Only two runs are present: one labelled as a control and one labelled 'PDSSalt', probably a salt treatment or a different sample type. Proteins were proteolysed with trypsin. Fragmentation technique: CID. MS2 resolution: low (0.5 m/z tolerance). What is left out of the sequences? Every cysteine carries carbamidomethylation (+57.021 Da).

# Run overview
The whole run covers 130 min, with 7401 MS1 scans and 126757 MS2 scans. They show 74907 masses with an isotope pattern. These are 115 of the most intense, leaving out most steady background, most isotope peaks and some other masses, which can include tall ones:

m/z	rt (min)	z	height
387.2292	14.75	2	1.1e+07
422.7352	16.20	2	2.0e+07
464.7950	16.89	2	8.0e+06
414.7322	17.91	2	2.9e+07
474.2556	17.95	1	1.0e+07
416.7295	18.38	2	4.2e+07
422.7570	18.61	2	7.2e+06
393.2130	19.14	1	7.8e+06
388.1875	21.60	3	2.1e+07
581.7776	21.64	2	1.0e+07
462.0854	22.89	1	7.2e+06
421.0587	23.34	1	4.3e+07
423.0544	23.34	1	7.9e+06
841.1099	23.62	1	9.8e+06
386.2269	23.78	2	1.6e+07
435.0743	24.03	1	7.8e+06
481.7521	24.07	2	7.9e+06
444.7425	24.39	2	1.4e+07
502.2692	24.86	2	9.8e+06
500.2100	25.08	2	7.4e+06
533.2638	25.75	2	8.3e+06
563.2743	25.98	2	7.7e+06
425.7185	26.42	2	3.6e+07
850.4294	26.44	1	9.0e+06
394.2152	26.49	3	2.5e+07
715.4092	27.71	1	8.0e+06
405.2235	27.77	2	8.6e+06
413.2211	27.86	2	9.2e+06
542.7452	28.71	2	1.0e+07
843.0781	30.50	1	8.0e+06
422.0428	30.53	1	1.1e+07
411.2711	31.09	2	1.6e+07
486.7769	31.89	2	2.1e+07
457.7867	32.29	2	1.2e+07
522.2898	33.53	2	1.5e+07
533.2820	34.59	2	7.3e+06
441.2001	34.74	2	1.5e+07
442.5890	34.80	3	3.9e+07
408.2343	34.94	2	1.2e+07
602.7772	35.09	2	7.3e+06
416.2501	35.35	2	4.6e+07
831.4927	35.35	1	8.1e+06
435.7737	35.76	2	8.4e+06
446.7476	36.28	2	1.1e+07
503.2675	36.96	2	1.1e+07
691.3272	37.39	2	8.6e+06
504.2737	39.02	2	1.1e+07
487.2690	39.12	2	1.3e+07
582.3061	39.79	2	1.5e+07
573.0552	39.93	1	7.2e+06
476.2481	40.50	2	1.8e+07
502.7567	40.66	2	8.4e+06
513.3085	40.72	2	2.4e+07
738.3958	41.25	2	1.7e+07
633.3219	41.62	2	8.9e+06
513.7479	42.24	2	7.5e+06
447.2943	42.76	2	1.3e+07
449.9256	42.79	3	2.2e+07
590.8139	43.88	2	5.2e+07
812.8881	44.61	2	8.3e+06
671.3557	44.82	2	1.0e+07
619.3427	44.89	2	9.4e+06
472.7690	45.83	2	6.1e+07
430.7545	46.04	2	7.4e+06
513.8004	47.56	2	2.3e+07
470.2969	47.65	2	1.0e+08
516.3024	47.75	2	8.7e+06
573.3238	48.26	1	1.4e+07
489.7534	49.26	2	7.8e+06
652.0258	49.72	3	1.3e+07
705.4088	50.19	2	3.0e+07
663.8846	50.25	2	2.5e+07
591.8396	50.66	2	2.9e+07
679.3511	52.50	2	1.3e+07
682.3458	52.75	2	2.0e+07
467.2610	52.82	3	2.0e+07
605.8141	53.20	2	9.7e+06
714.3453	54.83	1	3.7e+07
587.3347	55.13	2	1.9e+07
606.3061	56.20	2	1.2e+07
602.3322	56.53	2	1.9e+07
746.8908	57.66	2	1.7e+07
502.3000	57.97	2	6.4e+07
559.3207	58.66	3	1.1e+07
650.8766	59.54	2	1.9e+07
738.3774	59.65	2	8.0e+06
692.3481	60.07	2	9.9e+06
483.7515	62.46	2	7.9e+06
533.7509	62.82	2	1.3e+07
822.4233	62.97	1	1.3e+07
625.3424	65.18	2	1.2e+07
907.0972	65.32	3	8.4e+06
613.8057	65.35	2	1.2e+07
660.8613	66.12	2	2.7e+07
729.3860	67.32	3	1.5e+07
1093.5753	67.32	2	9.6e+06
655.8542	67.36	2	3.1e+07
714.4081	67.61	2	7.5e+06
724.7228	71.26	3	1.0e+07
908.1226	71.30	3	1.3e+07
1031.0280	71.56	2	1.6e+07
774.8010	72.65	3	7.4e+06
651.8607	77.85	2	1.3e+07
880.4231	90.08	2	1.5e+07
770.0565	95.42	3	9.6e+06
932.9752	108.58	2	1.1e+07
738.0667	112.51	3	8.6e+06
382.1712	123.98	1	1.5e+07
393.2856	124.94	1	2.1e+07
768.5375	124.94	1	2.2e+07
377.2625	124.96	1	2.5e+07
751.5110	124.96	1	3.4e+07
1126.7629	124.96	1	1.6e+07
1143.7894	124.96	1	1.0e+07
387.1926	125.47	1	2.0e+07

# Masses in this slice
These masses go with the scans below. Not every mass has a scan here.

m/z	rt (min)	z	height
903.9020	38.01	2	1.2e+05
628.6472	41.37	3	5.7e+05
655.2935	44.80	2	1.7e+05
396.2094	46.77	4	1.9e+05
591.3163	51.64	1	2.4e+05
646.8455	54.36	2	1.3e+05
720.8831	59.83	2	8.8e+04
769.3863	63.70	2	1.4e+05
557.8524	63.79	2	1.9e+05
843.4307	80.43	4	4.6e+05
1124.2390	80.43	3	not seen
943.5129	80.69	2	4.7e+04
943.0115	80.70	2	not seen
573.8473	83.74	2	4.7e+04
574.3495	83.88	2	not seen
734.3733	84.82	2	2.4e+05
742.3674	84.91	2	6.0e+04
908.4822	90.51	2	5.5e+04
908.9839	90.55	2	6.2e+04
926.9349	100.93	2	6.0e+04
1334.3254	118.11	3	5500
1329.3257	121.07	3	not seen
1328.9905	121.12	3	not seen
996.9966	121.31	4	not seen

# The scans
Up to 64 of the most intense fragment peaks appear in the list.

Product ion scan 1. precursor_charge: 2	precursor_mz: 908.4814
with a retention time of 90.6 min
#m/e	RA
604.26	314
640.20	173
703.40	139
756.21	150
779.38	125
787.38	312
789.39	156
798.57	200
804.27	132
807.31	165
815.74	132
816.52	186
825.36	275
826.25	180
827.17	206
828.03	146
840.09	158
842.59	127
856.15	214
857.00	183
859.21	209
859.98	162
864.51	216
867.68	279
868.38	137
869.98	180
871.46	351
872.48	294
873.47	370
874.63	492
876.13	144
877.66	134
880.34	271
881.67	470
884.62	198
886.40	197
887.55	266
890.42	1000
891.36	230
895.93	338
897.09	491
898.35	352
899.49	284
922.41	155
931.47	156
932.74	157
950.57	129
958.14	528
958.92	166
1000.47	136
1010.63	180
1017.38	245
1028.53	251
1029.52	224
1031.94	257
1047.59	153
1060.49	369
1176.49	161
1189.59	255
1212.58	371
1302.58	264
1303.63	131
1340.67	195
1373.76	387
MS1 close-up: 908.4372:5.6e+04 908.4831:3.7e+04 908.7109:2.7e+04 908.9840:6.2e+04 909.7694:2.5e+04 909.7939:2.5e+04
Fragment assignments: {"604.26": "y5+", "703.40": "y6+", "816.52": "y7+", "931.47": "y8+", "1060.49": "y9+", "1189.59": "y10+", "1302.58": "y11+", "1373.76": "y12+", "1000.47": "b9+", "1212.58": "b11+", "1340.67": "b12+", "1303.63": "y11+ isotope"}
Best match: ESLIALEEDLVQLTDK
Match confidence: 0.99

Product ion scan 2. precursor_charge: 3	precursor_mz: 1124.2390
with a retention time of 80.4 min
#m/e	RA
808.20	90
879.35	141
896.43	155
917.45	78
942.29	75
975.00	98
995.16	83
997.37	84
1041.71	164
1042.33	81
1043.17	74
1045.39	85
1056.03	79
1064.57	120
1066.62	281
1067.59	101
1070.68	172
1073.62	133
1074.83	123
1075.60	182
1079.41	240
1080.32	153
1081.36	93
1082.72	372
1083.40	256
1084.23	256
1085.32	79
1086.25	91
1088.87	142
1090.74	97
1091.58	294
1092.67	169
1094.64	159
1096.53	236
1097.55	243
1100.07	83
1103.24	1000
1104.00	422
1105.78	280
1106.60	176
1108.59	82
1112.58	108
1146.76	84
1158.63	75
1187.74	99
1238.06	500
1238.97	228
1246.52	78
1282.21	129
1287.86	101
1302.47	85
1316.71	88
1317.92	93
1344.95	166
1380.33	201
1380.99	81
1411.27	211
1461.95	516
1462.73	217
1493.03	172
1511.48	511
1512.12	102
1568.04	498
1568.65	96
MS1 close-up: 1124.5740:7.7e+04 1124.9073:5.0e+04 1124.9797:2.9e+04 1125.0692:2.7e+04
Fragment assignments: {"808.20": "y6+", "879.35": "y7+", "1079.41": "y9+", "1187.74": "y20++", "1238.06": "y21++", "1287.86": "y22++", "1344.95": "y23++", "1380.33": "y24++", "1461.95": "y25++", "1511.48": "y26++", "1568.04": "y27++", "896.43": "b8+", "997.37": "b9+", "1094.64": "b10+", "1146.76": "b20++", "1246.52": "b22++", "1282.21": "b23++", "1411.27": "b25++", "1493.03": "b26++", "1080.32": "y9+ isotope"}
Best match: VHLVYANVTPEDILLKEELDSLAEEYPDR
Match confidence: 0.99

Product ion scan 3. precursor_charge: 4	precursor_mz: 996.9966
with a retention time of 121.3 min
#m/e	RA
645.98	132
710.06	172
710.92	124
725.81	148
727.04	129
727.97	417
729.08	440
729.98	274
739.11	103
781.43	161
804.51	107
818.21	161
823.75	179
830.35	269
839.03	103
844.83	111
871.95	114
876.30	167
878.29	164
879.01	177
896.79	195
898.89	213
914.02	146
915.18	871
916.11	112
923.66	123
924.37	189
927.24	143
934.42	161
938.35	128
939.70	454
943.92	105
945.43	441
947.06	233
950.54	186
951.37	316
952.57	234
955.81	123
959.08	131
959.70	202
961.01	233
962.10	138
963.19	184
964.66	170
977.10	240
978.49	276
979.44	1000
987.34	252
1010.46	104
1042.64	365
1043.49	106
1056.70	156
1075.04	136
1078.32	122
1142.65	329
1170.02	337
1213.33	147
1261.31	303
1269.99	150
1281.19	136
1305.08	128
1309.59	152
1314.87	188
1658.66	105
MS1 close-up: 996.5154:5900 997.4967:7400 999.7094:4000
Fragment assignments: {"830.35": "y8+", "945.43": "y9+", "951.37": "y19++", "987.34": "y20++", "781.43": "b7+", "915.18": "b18++", "1042.64": "b21++", "1170.02": "b24++", "1269.99": "b26++", "938.35": "b9-NH3+", "1261.31": "b26-H2O++"}
Best match: YDTNSAESSTFAAGIALEALAGVVSLSDAEVDPSMIGVVK
Match confidence: 0.90

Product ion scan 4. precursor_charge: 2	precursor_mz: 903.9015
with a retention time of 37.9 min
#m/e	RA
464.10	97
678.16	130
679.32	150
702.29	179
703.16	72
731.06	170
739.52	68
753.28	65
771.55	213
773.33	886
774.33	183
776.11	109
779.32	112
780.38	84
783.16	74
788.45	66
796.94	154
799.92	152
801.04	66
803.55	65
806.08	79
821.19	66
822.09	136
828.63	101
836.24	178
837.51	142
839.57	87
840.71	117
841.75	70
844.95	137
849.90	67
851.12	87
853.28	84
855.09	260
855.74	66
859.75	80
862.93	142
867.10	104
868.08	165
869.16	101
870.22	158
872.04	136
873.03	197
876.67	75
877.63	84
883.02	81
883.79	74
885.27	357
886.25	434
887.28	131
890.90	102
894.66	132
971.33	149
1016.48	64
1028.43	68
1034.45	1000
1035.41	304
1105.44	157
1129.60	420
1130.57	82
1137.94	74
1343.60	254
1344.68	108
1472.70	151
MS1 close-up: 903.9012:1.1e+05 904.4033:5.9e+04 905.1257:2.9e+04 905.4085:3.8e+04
Fragment assignments: {"464.10": "y5+", "678.16": "y7+", "779.32": "y8+", "836.24": "y9+", "1034.45": "y11+", "1105.44": "y12+", "753.28": "y15++", "796.94": "y16++", "702.29": "b6+", "773.33": "b7+", "870.22": "b8+", "971.33": "b9+", "1028.43": "b10+", "1129.60": "b11+", "1343.60": "b13+", "1472.70": "b14+", "1016.48": "y11-H2O+", "853.28": "b8-NH3+", "837.51": "b17++ or y17-H2O++", "703.16": "b6+ isotope", "774.33": "b7+ isotope", "1035.41": "y11+ isotope", "1130.57": "b11+ isotope", "1344.68": "b13+ isotope"}
Best match: DVSRDEAPTGTTIESGGD
Match confidence: 0.99

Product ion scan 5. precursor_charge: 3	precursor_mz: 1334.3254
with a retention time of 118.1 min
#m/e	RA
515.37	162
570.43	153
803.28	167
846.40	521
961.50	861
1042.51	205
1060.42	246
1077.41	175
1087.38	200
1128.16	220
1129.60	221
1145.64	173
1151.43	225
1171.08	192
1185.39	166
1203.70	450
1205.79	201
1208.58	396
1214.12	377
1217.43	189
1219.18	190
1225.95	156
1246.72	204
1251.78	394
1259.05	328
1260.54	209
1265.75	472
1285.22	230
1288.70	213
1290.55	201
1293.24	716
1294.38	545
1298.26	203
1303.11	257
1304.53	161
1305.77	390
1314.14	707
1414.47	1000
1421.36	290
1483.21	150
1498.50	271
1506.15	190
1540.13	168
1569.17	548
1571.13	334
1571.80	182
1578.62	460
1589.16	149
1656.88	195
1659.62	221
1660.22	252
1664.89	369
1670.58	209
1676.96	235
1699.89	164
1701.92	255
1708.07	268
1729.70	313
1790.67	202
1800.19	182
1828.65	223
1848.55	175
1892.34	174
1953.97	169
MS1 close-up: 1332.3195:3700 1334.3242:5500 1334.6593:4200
Fragment assignments: {"515.37": "y5+", "846.40": "y8+", "961.50": "y9+", "1060.42": "y10+", "1260.54": "y12+", "1087.38": "y22++", "1151.43": "y23++", "1208.58": "y24++", "1203.70": "b11+", "1699.89": "b17+", "1314.14": "b27++", "1578.62": "b32++", "1670.58": "b34++", "1800.19": "b36++", "1701.92": "y35-H2O++", "1185.39": "b11-H2O+", "1498.50": "b15-NH3+", "1304.53": "b27-H2O++", "1569.17": "b32-H2O++", "1828.65": "b18+ or b37++"}
Best match: YDTNSAESSTFAAGIALEALAGVVSLSDAEVDPSM[Oxidation]IGVVK
Match confidence: 0.60

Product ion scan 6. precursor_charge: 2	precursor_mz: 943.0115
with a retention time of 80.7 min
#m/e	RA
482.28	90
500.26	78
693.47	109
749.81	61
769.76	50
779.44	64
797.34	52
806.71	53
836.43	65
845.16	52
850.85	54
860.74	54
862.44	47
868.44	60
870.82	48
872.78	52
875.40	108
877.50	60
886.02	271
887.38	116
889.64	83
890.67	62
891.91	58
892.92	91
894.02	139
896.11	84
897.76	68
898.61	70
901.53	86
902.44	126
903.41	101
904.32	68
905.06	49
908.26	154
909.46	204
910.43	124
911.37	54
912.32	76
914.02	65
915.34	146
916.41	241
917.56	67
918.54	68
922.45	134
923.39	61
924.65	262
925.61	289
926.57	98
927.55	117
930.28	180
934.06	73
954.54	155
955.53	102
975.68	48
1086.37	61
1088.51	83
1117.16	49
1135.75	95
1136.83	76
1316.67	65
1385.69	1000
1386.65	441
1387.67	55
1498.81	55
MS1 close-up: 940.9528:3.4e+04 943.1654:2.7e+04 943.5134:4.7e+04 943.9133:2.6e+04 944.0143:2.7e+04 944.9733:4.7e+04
Fragment assignments: {"902.44": "y8+", "1088.51": "y10+", "1385.69": "y13+", "693.47": "y13++", "1498.81": "y14+", "500.26": "b5+", "797.34": "b8+", "912.32": "b9+", "482.28": "b5-H2O+", "779.44": "b8-H2O+", "934.06": "p-H2O++", "1386.65": "y13+ isotope"}
Best match: LSSVIPSLDADGIDLLEK
Match confidence: 0.90

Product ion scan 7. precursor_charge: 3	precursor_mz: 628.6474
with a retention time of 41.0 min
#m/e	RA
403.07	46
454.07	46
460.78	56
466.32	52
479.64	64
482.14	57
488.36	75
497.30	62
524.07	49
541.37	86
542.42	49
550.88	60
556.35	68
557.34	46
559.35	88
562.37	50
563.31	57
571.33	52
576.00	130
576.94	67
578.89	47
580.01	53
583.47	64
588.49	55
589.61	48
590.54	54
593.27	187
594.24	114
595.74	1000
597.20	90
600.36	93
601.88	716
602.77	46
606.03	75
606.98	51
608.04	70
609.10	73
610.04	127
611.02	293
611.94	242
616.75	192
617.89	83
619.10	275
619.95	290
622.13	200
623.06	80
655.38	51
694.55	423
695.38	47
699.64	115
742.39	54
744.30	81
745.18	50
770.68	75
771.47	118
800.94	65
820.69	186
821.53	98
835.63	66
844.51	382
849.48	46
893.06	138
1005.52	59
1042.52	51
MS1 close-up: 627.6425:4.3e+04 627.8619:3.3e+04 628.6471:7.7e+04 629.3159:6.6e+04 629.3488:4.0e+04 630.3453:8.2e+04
Fragment assignments: {"694.55": "y12++", "744.30": "y13++", "800.94": "y14++", "844.51": "y15++", "893.06": "y16++", "595.74": "y16+++", "497.30": "b5+", "849.48": "b9+"}
Best match: VPSNVPALADDCDNLRK
Match confidence: 0.99

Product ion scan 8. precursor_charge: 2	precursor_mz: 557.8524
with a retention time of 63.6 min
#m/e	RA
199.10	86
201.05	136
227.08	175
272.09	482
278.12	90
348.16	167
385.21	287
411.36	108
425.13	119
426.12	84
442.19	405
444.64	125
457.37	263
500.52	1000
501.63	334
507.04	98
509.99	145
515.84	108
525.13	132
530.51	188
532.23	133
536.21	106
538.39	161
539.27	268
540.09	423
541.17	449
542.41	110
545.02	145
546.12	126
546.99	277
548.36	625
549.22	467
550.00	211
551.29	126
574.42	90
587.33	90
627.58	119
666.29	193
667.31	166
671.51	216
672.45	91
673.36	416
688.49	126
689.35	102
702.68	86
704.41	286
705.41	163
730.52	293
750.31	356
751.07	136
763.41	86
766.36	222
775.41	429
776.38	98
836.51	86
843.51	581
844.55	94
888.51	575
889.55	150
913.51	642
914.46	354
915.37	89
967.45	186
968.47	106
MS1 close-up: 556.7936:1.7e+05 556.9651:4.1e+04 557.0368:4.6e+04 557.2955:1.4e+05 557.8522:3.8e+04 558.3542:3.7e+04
Fragment assignments: {"272.09": "y2+", "385.21": "y3+", "442.19": "y4+", "541.17": "y5+", "704.41": "y6+", "775.41": "y7+", "888.51": "y8+", "227.08": "b2+", "411.36": "b4+", "574.42": "b5+", "673.36": "b6+", "730.52": "b7+", "843.51": "b8+", "199.10": "a2+", "705.41": "y6+ isotope", "776.38": "y7+ isotope", "844.55": "b8+ isotope", "889.55": "y8+ isotope"}
Best match: ILLAYVGIPR
Match confidence: 0.99

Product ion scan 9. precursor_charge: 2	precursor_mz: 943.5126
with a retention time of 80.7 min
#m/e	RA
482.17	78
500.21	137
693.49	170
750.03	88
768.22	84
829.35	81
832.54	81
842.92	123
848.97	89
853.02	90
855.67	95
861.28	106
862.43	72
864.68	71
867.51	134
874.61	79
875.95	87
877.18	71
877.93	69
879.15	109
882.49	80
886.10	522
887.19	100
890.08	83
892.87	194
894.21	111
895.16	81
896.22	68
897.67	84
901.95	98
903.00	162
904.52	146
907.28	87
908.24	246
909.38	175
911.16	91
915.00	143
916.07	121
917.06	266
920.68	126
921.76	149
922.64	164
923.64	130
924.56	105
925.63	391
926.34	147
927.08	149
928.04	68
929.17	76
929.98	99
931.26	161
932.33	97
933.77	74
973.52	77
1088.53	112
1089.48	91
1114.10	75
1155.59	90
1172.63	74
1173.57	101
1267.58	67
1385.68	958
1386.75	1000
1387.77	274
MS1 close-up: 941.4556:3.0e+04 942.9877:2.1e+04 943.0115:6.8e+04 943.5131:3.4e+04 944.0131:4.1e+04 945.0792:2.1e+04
Fragment assignments: {"973.52": "y9+", "1088.53": "y10+", "1385.68": "y13+", "693.49": "y13++", "750.03": "y14++", "842.92": "y16++", "886.10": "y17++", "500.21": "b5+", "1155.59": "b12+", "482.17": "b5-H2O+", "1089.48": "y10+ isotope", "1386.75": "y13+ isotope"}
Best match: LSSVIPSLDADGIDLLEK via the M+1 peak
Match confidence: 0.80

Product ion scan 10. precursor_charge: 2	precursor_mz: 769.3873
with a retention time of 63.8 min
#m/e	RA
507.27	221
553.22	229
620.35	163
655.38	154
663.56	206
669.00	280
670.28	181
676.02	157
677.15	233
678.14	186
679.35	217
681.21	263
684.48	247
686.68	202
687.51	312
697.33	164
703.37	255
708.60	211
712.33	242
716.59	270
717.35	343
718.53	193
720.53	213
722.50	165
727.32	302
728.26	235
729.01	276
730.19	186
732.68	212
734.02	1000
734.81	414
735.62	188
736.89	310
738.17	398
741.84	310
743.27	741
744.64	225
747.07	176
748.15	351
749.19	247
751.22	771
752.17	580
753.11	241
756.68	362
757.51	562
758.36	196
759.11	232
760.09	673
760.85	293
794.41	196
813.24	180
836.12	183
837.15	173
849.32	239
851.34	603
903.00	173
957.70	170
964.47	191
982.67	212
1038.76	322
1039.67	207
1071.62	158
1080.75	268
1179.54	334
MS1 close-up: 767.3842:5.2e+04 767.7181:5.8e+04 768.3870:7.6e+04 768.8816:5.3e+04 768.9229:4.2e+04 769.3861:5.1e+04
Fragment assignments: {"553.22": "y4+", "681.21": "y5+", "794.41": "y6+", "851.34": "y7+", "964.47": "y8+", "1179.54": "y10+", "712.33": "y12++", "670.28": "b6-NH3+", "760.09": "p-H2O++"}
Best match: NMLSQLGLQNYEK
Match confidence: 0.99

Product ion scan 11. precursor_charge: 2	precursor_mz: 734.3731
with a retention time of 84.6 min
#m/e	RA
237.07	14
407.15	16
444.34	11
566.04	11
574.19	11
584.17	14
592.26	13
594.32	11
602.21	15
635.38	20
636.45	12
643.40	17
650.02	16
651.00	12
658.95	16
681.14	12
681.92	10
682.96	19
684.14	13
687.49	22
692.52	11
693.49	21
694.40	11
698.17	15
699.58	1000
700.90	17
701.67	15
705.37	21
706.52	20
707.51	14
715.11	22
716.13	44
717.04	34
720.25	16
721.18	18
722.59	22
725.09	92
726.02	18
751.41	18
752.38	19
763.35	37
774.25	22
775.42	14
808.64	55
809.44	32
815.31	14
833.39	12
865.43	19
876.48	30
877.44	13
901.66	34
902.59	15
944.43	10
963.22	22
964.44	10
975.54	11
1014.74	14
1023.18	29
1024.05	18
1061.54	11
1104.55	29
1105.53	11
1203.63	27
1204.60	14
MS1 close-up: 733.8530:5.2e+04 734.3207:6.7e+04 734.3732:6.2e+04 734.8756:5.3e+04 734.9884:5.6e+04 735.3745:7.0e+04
Fragment assignments: {"635.38": "y5+", "763.35": "y6+", "876.48": "y7+", "1104.55": "y9+", "1203.63": "y10+", "705.37": "b6+", "687.49": "b6-H2O+", "725.09": "p-H2O++", "877.44": "y7+ isotope", "1105.53": "y9+ isotope", "1204.60": "y10+ isotope"}
Best match: TYVDLLQDLMEK
Match confidence: 0.90

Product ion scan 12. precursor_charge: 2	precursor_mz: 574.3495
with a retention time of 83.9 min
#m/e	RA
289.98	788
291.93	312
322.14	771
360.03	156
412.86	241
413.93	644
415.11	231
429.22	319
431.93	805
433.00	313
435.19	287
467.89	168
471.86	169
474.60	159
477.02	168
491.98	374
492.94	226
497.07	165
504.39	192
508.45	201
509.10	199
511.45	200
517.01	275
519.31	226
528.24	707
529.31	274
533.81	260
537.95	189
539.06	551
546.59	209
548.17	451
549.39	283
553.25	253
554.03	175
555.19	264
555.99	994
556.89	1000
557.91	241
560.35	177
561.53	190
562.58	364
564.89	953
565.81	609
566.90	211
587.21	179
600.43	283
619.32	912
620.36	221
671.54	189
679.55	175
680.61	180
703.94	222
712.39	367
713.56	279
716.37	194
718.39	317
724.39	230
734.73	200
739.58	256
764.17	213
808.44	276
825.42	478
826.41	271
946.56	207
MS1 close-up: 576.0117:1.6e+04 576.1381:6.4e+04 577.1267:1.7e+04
Fragment assignments: {"322.14": "y2+", "435.19": "y3+", "548.17": "y4+", "619.32": "y5+", "718.39": "y6+", "946.56": "y8+", "429.22": "b4+", "528.24": "b5+", "712.39": "b7+", "825.42": "b8+", "564.89": "p-H2O++", "529.31": "b5+ isotope", "620.36": "y5+ isotope", "826.41": "b8+ isotope"}
Best match: ISDLVALLFR via the M+1 peak
Match confidence: 0.99

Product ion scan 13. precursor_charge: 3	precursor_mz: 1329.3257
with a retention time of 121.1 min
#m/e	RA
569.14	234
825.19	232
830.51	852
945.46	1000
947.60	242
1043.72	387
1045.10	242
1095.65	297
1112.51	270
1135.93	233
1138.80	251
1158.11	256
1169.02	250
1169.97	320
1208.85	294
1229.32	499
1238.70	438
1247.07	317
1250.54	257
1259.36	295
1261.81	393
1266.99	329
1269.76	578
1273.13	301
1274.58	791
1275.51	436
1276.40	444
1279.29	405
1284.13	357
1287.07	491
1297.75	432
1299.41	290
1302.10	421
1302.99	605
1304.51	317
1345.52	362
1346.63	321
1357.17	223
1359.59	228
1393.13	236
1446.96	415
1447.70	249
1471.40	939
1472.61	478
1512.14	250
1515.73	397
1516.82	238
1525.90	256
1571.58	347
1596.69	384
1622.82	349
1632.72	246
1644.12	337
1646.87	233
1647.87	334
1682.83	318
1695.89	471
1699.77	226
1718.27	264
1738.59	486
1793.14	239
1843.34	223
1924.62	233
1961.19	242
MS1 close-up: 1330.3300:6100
Fragment assignments: {"830.51": "y8+", "945.46": "y9+", "1359.59": "y13+", "1446.96": "y14+", "1646.87": "y16+", "1043.72": "y21++", "1274.58": "b12+", "1345.52": "b13+", "1699.77": "b17+", "1169.97": "b24++", "1471.40": "b30++", "1515.73": "b15+ or y31++", "1275.51": "b12+ isotope", "1346.63": "b13+ isotope"}
Best match: YDTNSAESSTFAAGIALEALAGVVSLSDAEVDPSMIGVVK via the M+1 peak
Match confidence: 0.90

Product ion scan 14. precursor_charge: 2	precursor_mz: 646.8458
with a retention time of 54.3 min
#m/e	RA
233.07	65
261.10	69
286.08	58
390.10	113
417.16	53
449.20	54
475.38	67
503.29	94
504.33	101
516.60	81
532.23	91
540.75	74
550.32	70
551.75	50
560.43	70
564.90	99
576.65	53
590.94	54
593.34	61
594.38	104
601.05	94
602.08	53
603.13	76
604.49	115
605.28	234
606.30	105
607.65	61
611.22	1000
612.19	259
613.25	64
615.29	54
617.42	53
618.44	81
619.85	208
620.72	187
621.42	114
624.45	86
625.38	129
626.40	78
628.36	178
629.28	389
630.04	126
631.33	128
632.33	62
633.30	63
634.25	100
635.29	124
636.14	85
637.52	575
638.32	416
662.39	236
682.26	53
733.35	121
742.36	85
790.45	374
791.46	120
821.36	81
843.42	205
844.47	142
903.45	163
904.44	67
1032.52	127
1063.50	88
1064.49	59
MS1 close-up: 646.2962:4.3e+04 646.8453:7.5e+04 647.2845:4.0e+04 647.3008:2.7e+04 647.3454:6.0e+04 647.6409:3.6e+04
Fragment assignments: {"417.16": "y3+", "504.33": "y4+", "605.28": "y5+", "662.39": "y6+", "733.35": "y7+", "790.45": "y8+", "903.45": "y9+", "1032.52": "y10+", "261.10": "b2+", "390.10": "b3+", "503.29": "b4+", "560.43": "b5+", "631.33": "b6+", "233.07": "a2+", "475.38": "a4+", "532.23": "a5+", "637.52": "p-H2O++", "606.30": "y5+ isotope", "632.33": "b6+ isotope", "791.46": "y8+ isotope", "904.44": "y9+ isotope"}
Best match: LFEIGAGTSEIR
Match confidence: 0.99

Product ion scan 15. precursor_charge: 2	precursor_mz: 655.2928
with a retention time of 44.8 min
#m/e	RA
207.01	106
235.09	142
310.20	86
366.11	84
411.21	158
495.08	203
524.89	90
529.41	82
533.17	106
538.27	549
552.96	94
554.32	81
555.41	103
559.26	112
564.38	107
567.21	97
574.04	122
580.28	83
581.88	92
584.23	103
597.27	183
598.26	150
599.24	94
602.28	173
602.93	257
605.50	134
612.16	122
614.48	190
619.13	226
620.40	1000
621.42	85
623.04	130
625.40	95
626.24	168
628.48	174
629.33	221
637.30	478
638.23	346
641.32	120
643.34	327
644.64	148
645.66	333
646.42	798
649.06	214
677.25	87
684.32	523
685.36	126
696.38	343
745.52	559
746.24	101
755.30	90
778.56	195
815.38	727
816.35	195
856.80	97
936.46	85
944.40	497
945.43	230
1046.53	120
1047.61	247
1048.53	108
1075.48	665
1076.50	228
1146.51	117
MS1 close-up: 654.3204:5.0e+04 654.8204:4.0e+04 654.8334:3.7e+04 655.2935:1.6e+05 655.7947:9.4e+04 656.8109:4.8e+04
Fragment assignments: {"310.20": "y2+", "411.21": "y3+", "597.27": "y5+", "684.32": "y6+", "815.38": "y7+", "944.40": "y8+", "1075.48": "y9+", "538.27": "y9++", "1146.51": "y10+", "235.09": "b2+", "366.11": "b3+", "495.08": "b4+", "626.24": "b5+", "580.28": "y5-NH3+", "207.01": "a2+", "646.42": "p-H2O++", "685.36": "y6+ isotope", "816.35": "y7+ isotope", "945.43": "y8+ isotope", "1076.50": "y9+ isotope"}
Best match: YAMEMSSVTYK
Match confidence: 0.98

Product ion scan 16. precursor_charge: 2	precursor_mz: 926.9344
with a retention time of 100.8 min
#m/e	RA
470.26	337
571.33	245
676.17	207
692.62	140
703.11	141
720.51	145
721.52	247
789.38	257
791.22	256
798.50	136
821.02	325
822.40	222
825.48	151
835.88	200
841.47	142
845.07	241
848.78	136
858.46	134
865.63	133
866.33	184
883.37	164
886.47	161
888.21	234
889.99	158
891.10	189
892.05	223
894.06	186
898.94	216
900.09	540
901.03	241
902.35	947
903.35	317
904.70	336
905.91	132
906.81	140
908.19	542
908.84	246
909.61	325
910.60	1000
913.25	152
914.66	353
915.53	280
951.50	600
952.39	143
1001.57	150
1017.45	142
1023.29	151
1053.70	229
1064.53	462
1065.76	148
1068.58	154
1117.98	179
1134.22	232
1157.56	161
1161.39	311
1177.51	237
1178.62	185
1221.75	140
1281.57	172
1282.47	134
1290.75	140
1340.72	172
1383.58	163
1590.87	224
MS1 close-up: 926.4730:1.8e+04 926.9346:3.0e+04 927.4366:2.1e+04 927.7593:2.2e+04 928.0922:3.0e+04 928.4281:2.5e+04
Fragment assignments: {"951.50": "y9+", "1064.53": "y10+", "1177.51": "y11+", "1340.72": "y12+", "676.17": "b5+", "789.38": "b6+", "902.35": "b7+", "1017.45": "b8+", "1161.39": "b10+", "1590.87": "b14+", "903.35": "b7+ isotope", "952.39": "y9+ isotope", "1178.62": "y11+ isotope"}
Best match: SDYFYLLDGSSIQTPF
Match confidence: 0.60

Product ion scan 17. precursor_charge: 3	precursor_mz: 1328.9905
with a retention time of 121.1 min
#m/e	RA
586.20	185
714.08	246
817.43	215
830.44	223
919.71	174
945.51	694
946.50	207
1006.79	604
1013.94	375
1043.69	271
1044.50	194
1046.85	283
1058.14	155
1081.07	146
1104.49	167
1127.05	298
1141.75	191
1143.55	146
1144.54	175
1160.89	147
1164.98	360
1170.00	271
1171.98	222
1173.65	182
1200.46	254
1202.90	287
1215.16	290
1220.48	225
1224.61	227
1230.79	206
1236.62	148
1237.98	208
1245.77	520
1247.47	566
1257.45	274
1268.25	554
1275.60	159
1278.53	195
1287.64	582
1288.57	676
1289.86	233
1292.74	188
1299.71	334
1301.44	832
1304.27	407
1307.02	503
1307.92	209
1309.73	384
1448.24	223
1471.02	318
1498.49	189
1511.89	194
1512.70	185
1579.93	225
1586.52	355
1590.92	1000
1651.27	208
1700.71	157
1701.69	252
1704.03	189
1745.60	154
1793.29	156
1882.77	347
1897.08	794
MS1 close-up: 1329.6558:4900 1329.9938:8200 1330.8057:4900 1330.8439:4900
The same neutral mass as scan 3, in a different charge state and at about the same time. Shared peaks include scan 3's b24++, y8+ and y9+.
Fragment assignments: {"830.44": "y8+", "945.51": "y9+", "1173.65": "y11+", "1043.69": "y21++", "1143.55": "y23++", "1200.46": "y24++", "1586.52": "b16+", "1006.79": "b20++", "1170.00": "b24++", "1471.02": "b30++", "1257.45": "b12-NH3+", "1882.77": "b19-NH3+", "1511.89": "b31-H2O++", "946.50": "y9+ isotope"}
Best match: YDTNSAESSTFAAGIALEALAGVVSLSDAEVDPSMIGVVK
Match confidence: 0.60

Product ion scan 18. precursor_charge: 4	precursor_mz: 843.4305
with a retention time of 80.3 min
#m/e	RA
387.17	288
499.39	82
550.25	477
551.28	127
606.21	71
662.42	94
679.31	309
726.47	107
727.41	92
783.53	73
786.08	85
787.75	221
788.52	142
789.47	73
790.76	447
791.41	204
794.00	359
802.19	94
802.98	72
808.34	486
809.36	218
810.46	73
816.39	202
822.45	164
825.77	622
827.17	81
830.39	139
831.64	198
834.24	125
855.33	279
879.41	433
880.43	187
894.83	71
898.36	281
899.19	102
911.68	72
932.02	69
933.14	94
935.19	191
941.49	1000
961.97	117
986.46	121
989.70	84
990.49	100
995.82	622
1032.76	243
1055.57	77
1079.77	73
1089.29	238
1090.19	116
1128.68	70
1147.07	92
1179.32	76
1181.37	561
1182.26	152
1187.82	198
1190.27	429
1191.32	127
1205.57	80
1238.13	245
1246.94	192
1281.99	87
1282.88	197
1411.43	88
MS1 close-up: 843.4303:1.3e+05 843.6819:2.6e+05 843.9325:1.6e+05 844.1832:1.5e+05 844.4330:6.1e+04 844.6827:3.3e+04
Same neutral mass as scan 2, in a different charge state and at about the same time. Shared peaks include that scan's b20++, b22++, b25++, y6+, y7+ and y20++.
Fragment assignments: {"387.17": "y3+", "550.25": "y4+", "679.31": "y5+", "808.34": "y6+", "879.41": "y7+", "1187.82": "y20++", "825.77": "y21+++", "499.39": "b9++", "1032.76": "b18++", "1089.29": "b19++", "1147.07": "b20++", "1190.27": "b21++", "794.00": "b21+++", "1246.94": "b22++", "855.33": "b23+++", "898.36": "b24+++", "1411.43": "b25++", "941.49": "b25+++", "995.82": "b26+++", "1205.57": "b11-H2O+", "1181.37": "b21-H2O++", "726.47": "b13++ or b19+++", "551.28": "y4+ isotope", "809.36": "y6+ isotope", "880.43": "y7+ isotope"}
Best match: VHLVYANVTPEDILLKEELDSLAEEYPDR
Match confidence: 0.90

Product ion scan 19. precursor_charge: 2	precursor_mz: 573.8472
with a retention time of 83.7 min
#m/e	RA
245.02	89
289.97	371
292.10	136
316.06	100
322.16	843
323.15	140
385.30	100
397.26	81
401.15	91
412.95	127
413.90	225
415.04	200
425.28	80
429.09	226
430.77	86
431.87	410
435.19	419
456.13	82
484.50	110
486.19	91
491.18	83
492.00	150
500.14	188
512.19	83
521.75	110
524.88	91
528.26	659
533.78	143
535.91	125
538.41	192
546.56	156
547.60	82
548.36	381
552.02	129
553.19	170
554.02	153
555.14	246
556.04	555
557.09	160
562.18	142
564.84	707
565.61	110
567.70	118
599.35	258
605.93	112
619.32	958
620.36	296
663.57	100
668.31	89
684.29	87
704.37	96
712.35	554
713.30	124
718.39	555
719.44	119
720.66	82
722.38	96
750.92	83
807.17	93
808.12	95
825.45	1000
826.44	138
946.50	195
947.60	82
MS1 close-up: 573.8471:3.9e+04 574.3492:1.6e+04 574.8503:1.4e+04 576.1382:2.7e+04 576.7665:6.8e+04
Fragment assignments: {"322.16": "y2+", "435.19": "y3+", "548.36": "y4+", "619.32": "y5+", "718.39": "y6+", "946.50": "y8+", "316.06": "b3+", "429.09": "b4+", "528.26": "b5+", "599.35": "b6+", "712.35": "b7+", "825.45": "b8+", "401.15": "a4+", "564.84": "p-H2O++", "620.36": "y5+ isotope", "713.30": "b7+ isotope", "719.44": "y6+ isotope", "826.44": "b8+ isotope", "947.60": "y8+ isotope"}
Best match: ISDLVALLFR
Match confidence: 0.99

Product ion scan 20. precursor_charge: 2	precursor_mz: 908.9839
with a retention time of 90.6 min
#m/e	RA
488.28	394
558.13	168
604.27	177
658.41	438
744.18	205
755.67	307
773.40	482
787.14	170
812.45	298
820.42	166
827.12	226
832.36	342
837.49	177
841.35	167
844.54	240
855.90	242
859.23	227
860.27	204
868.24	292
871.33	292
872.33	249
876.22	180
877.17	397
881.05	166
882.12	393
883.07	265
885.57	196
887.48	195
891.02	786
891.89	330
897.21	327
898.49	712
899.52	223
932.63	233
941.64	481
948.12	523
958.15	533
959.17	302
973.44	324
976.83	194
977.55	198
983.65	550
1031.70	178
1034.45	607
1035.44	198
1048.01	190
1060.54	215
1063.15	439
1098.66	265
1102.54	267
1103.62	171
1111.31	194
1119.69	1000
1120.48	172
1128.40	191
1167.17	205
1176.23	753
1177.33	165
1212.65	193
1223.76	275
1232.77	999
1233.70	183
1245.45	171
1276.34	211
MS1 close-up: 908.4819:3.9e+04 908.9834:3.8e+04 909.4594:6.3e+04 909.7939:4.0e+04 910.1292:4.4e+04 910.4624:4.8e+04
Fragment assignments: nothing assigned
Best match: not identified

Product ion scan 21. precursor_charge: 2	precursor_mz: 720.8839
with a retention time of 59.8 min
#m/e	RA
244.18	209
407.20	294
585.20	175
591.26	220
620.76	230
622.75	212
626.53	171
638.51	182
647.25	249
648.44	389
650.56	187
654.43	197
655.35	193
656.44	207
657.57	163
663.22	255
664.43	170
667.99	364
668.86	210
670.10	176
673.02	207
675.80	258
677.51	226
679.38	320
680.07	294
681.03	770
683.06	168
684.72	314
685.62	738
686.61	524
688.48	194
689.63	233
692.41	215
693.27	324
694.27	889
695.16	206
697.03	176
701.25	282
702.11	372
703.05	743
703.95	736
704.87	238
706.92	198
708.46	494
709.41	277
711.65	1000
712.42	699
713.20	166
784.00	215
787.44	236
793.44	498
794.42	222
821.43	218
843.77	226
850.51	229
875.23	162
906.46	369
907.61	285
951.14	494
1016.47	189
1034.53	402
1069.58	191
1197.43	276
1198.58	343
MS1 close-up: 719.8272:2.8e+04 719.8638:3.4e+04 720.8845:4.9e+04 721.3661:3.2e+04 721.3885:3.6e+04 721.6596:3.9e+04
Fragment assignments: {"244.18": "y2+", "407.20": "y3+", "591.26": "y5+", "692.41": "y6+", "793.44": "y7+", "906.46": "y8+", "1069.58": "y9+", "1198.58": "y10+", "648.44": "b5+", "850.51": "b7+", "1034.53": "b9+", "1016.47": "b9-H2O+", "711.65": "p-H2O++", "794.42": "y7+ isotope"}
Best match: LEEYITTALYPK
Match confidence: 0.99

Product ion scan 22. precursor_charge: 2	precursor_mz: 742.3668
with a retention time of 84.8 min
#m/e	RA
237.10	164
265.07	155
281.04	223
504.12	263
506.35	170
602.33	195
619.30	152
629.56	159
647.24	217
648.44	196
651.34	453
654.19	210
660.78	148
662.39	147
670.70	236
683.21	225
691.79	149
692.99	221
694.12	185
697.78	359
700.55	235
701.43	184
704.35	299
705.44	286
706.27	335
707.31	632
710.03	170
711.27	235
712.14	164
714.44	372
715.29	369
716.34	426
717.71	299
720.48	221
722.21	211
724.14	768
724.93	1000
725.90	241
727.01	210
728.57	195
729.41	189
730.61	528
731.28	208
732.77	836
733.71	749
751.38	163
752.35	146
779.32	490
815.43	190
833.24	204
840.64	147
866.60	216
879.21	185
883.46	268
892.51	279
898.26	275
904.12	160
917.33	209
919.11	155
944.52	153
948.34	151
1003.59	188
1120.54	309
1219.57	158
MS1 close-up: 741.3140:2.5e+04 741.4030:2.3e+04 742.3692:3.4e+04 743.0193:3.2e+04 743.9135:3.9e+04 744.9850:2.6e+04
Compared with scan 11, the neutral mass is about 15.99 Da heavier. Shifted by that mass: that scan's y5+ to 651.34, y6+ to 779.32, y7+ to 892.51, y9+ to 1120.54, y10+ to 1219.57.
Fragment assignments: {"651.34": "y5+", "779.32": "y6+", "892.51": "y7+", "1120.54": "y9+", "1219.57": "y10+", "265.07": "b2+", "815.43": "b7-H2O+", "237.10": "a2+"}
Best match: TYVDLLQDLM[Oxidation]EK
Match confidence: 0.90

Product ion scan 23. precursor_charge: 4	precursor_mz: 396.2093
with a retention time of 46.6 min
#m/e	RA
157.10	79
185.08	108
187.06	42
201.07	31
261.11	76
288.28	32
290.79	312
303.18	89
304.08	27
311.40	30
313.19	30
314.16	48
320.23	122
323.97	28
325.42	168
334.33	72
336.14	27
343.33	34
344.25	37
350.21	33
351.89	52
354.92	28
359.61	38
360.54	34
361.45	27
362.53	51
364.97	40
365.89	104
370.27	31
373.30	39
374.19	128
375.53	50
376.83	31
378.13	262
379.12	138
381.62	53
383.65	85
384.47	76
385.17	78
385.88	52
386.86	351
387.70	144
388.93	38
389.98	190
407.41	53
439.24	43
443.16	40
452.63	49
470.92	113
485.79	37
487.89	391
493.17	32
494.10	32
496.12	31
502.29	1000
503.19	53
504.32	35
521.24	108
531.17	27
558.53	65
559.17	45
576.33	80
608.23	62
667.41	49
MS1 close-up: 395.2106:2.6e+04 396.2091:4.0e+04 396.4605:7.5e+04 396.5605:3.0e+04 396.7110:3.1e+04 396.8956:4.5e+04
Fragment assignments: {"303.18": "y2+", "439.24": "b6+", "320.23": "b8++"}
Best match: AAAPGAAEGATGQPKQR via the M+1 peak
Match confidence: 0.35

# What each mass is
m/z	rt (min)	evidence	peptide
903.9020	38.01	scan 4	DVSRDEAPTGTTIESGGD
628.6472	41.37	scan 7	VPSNVPALADDCDNLRK
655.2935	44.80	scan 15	YAMEMSSVTYK
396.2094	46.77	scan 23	AAAPGAAEGATGQPKQR via the M+1 peak (only a guess)
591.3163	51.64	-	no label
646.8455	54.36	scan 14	LFEIGAGTSEIR
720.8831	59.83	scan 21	LEEYITTALYPK
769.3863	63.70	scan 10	NMLSQLGLQNYEK
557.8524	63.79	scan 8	ILLAYVGIPR
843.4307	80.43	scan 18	VHLVYANVTPEDILLKEELDSLAEEYPDR
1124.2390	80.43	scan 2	VHLVYANVTPEDILLKEELDSLAEEYPDR
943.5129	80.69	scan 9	LSSVIPSLDADGIDLLEK via the M+1 peak (uncertain)
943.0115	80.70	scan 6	LSSVIPSLDADGIDLLEK
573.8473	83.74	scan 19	ISDLVALLFR
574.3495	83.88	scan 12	ISDLVALLFR via the M+1 peak
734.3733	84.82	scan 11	TYVDLLQDLMEK
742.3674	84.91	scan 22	TYVDLLQDLM[Oxidation]EK
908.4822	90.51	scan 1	ESLIALEEDLVQLTDK
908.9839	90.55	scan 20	no label
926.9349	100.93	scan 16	SDYFYLLDGSSIQTPF (uncertain)
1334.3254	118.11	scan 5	YDTNSAESSTFAAGIALEALAGVVSLSDAEVDPSM[Oxidation]IGVVK (uncertain)
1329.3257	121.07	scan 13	YDTNSAESSTFAAGIALEALAGVVSLSDAEVDPSMIGVVK via the M+1 peak
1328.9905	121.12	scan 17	YDTNSAESSTFAAGIALEALAGVVSLSDAEVDPSMIGVVK (uncertain)
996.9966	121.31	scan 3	YDTNSAESSTFAAGIALEALAGVVSLSDAEVDPSMIGVVK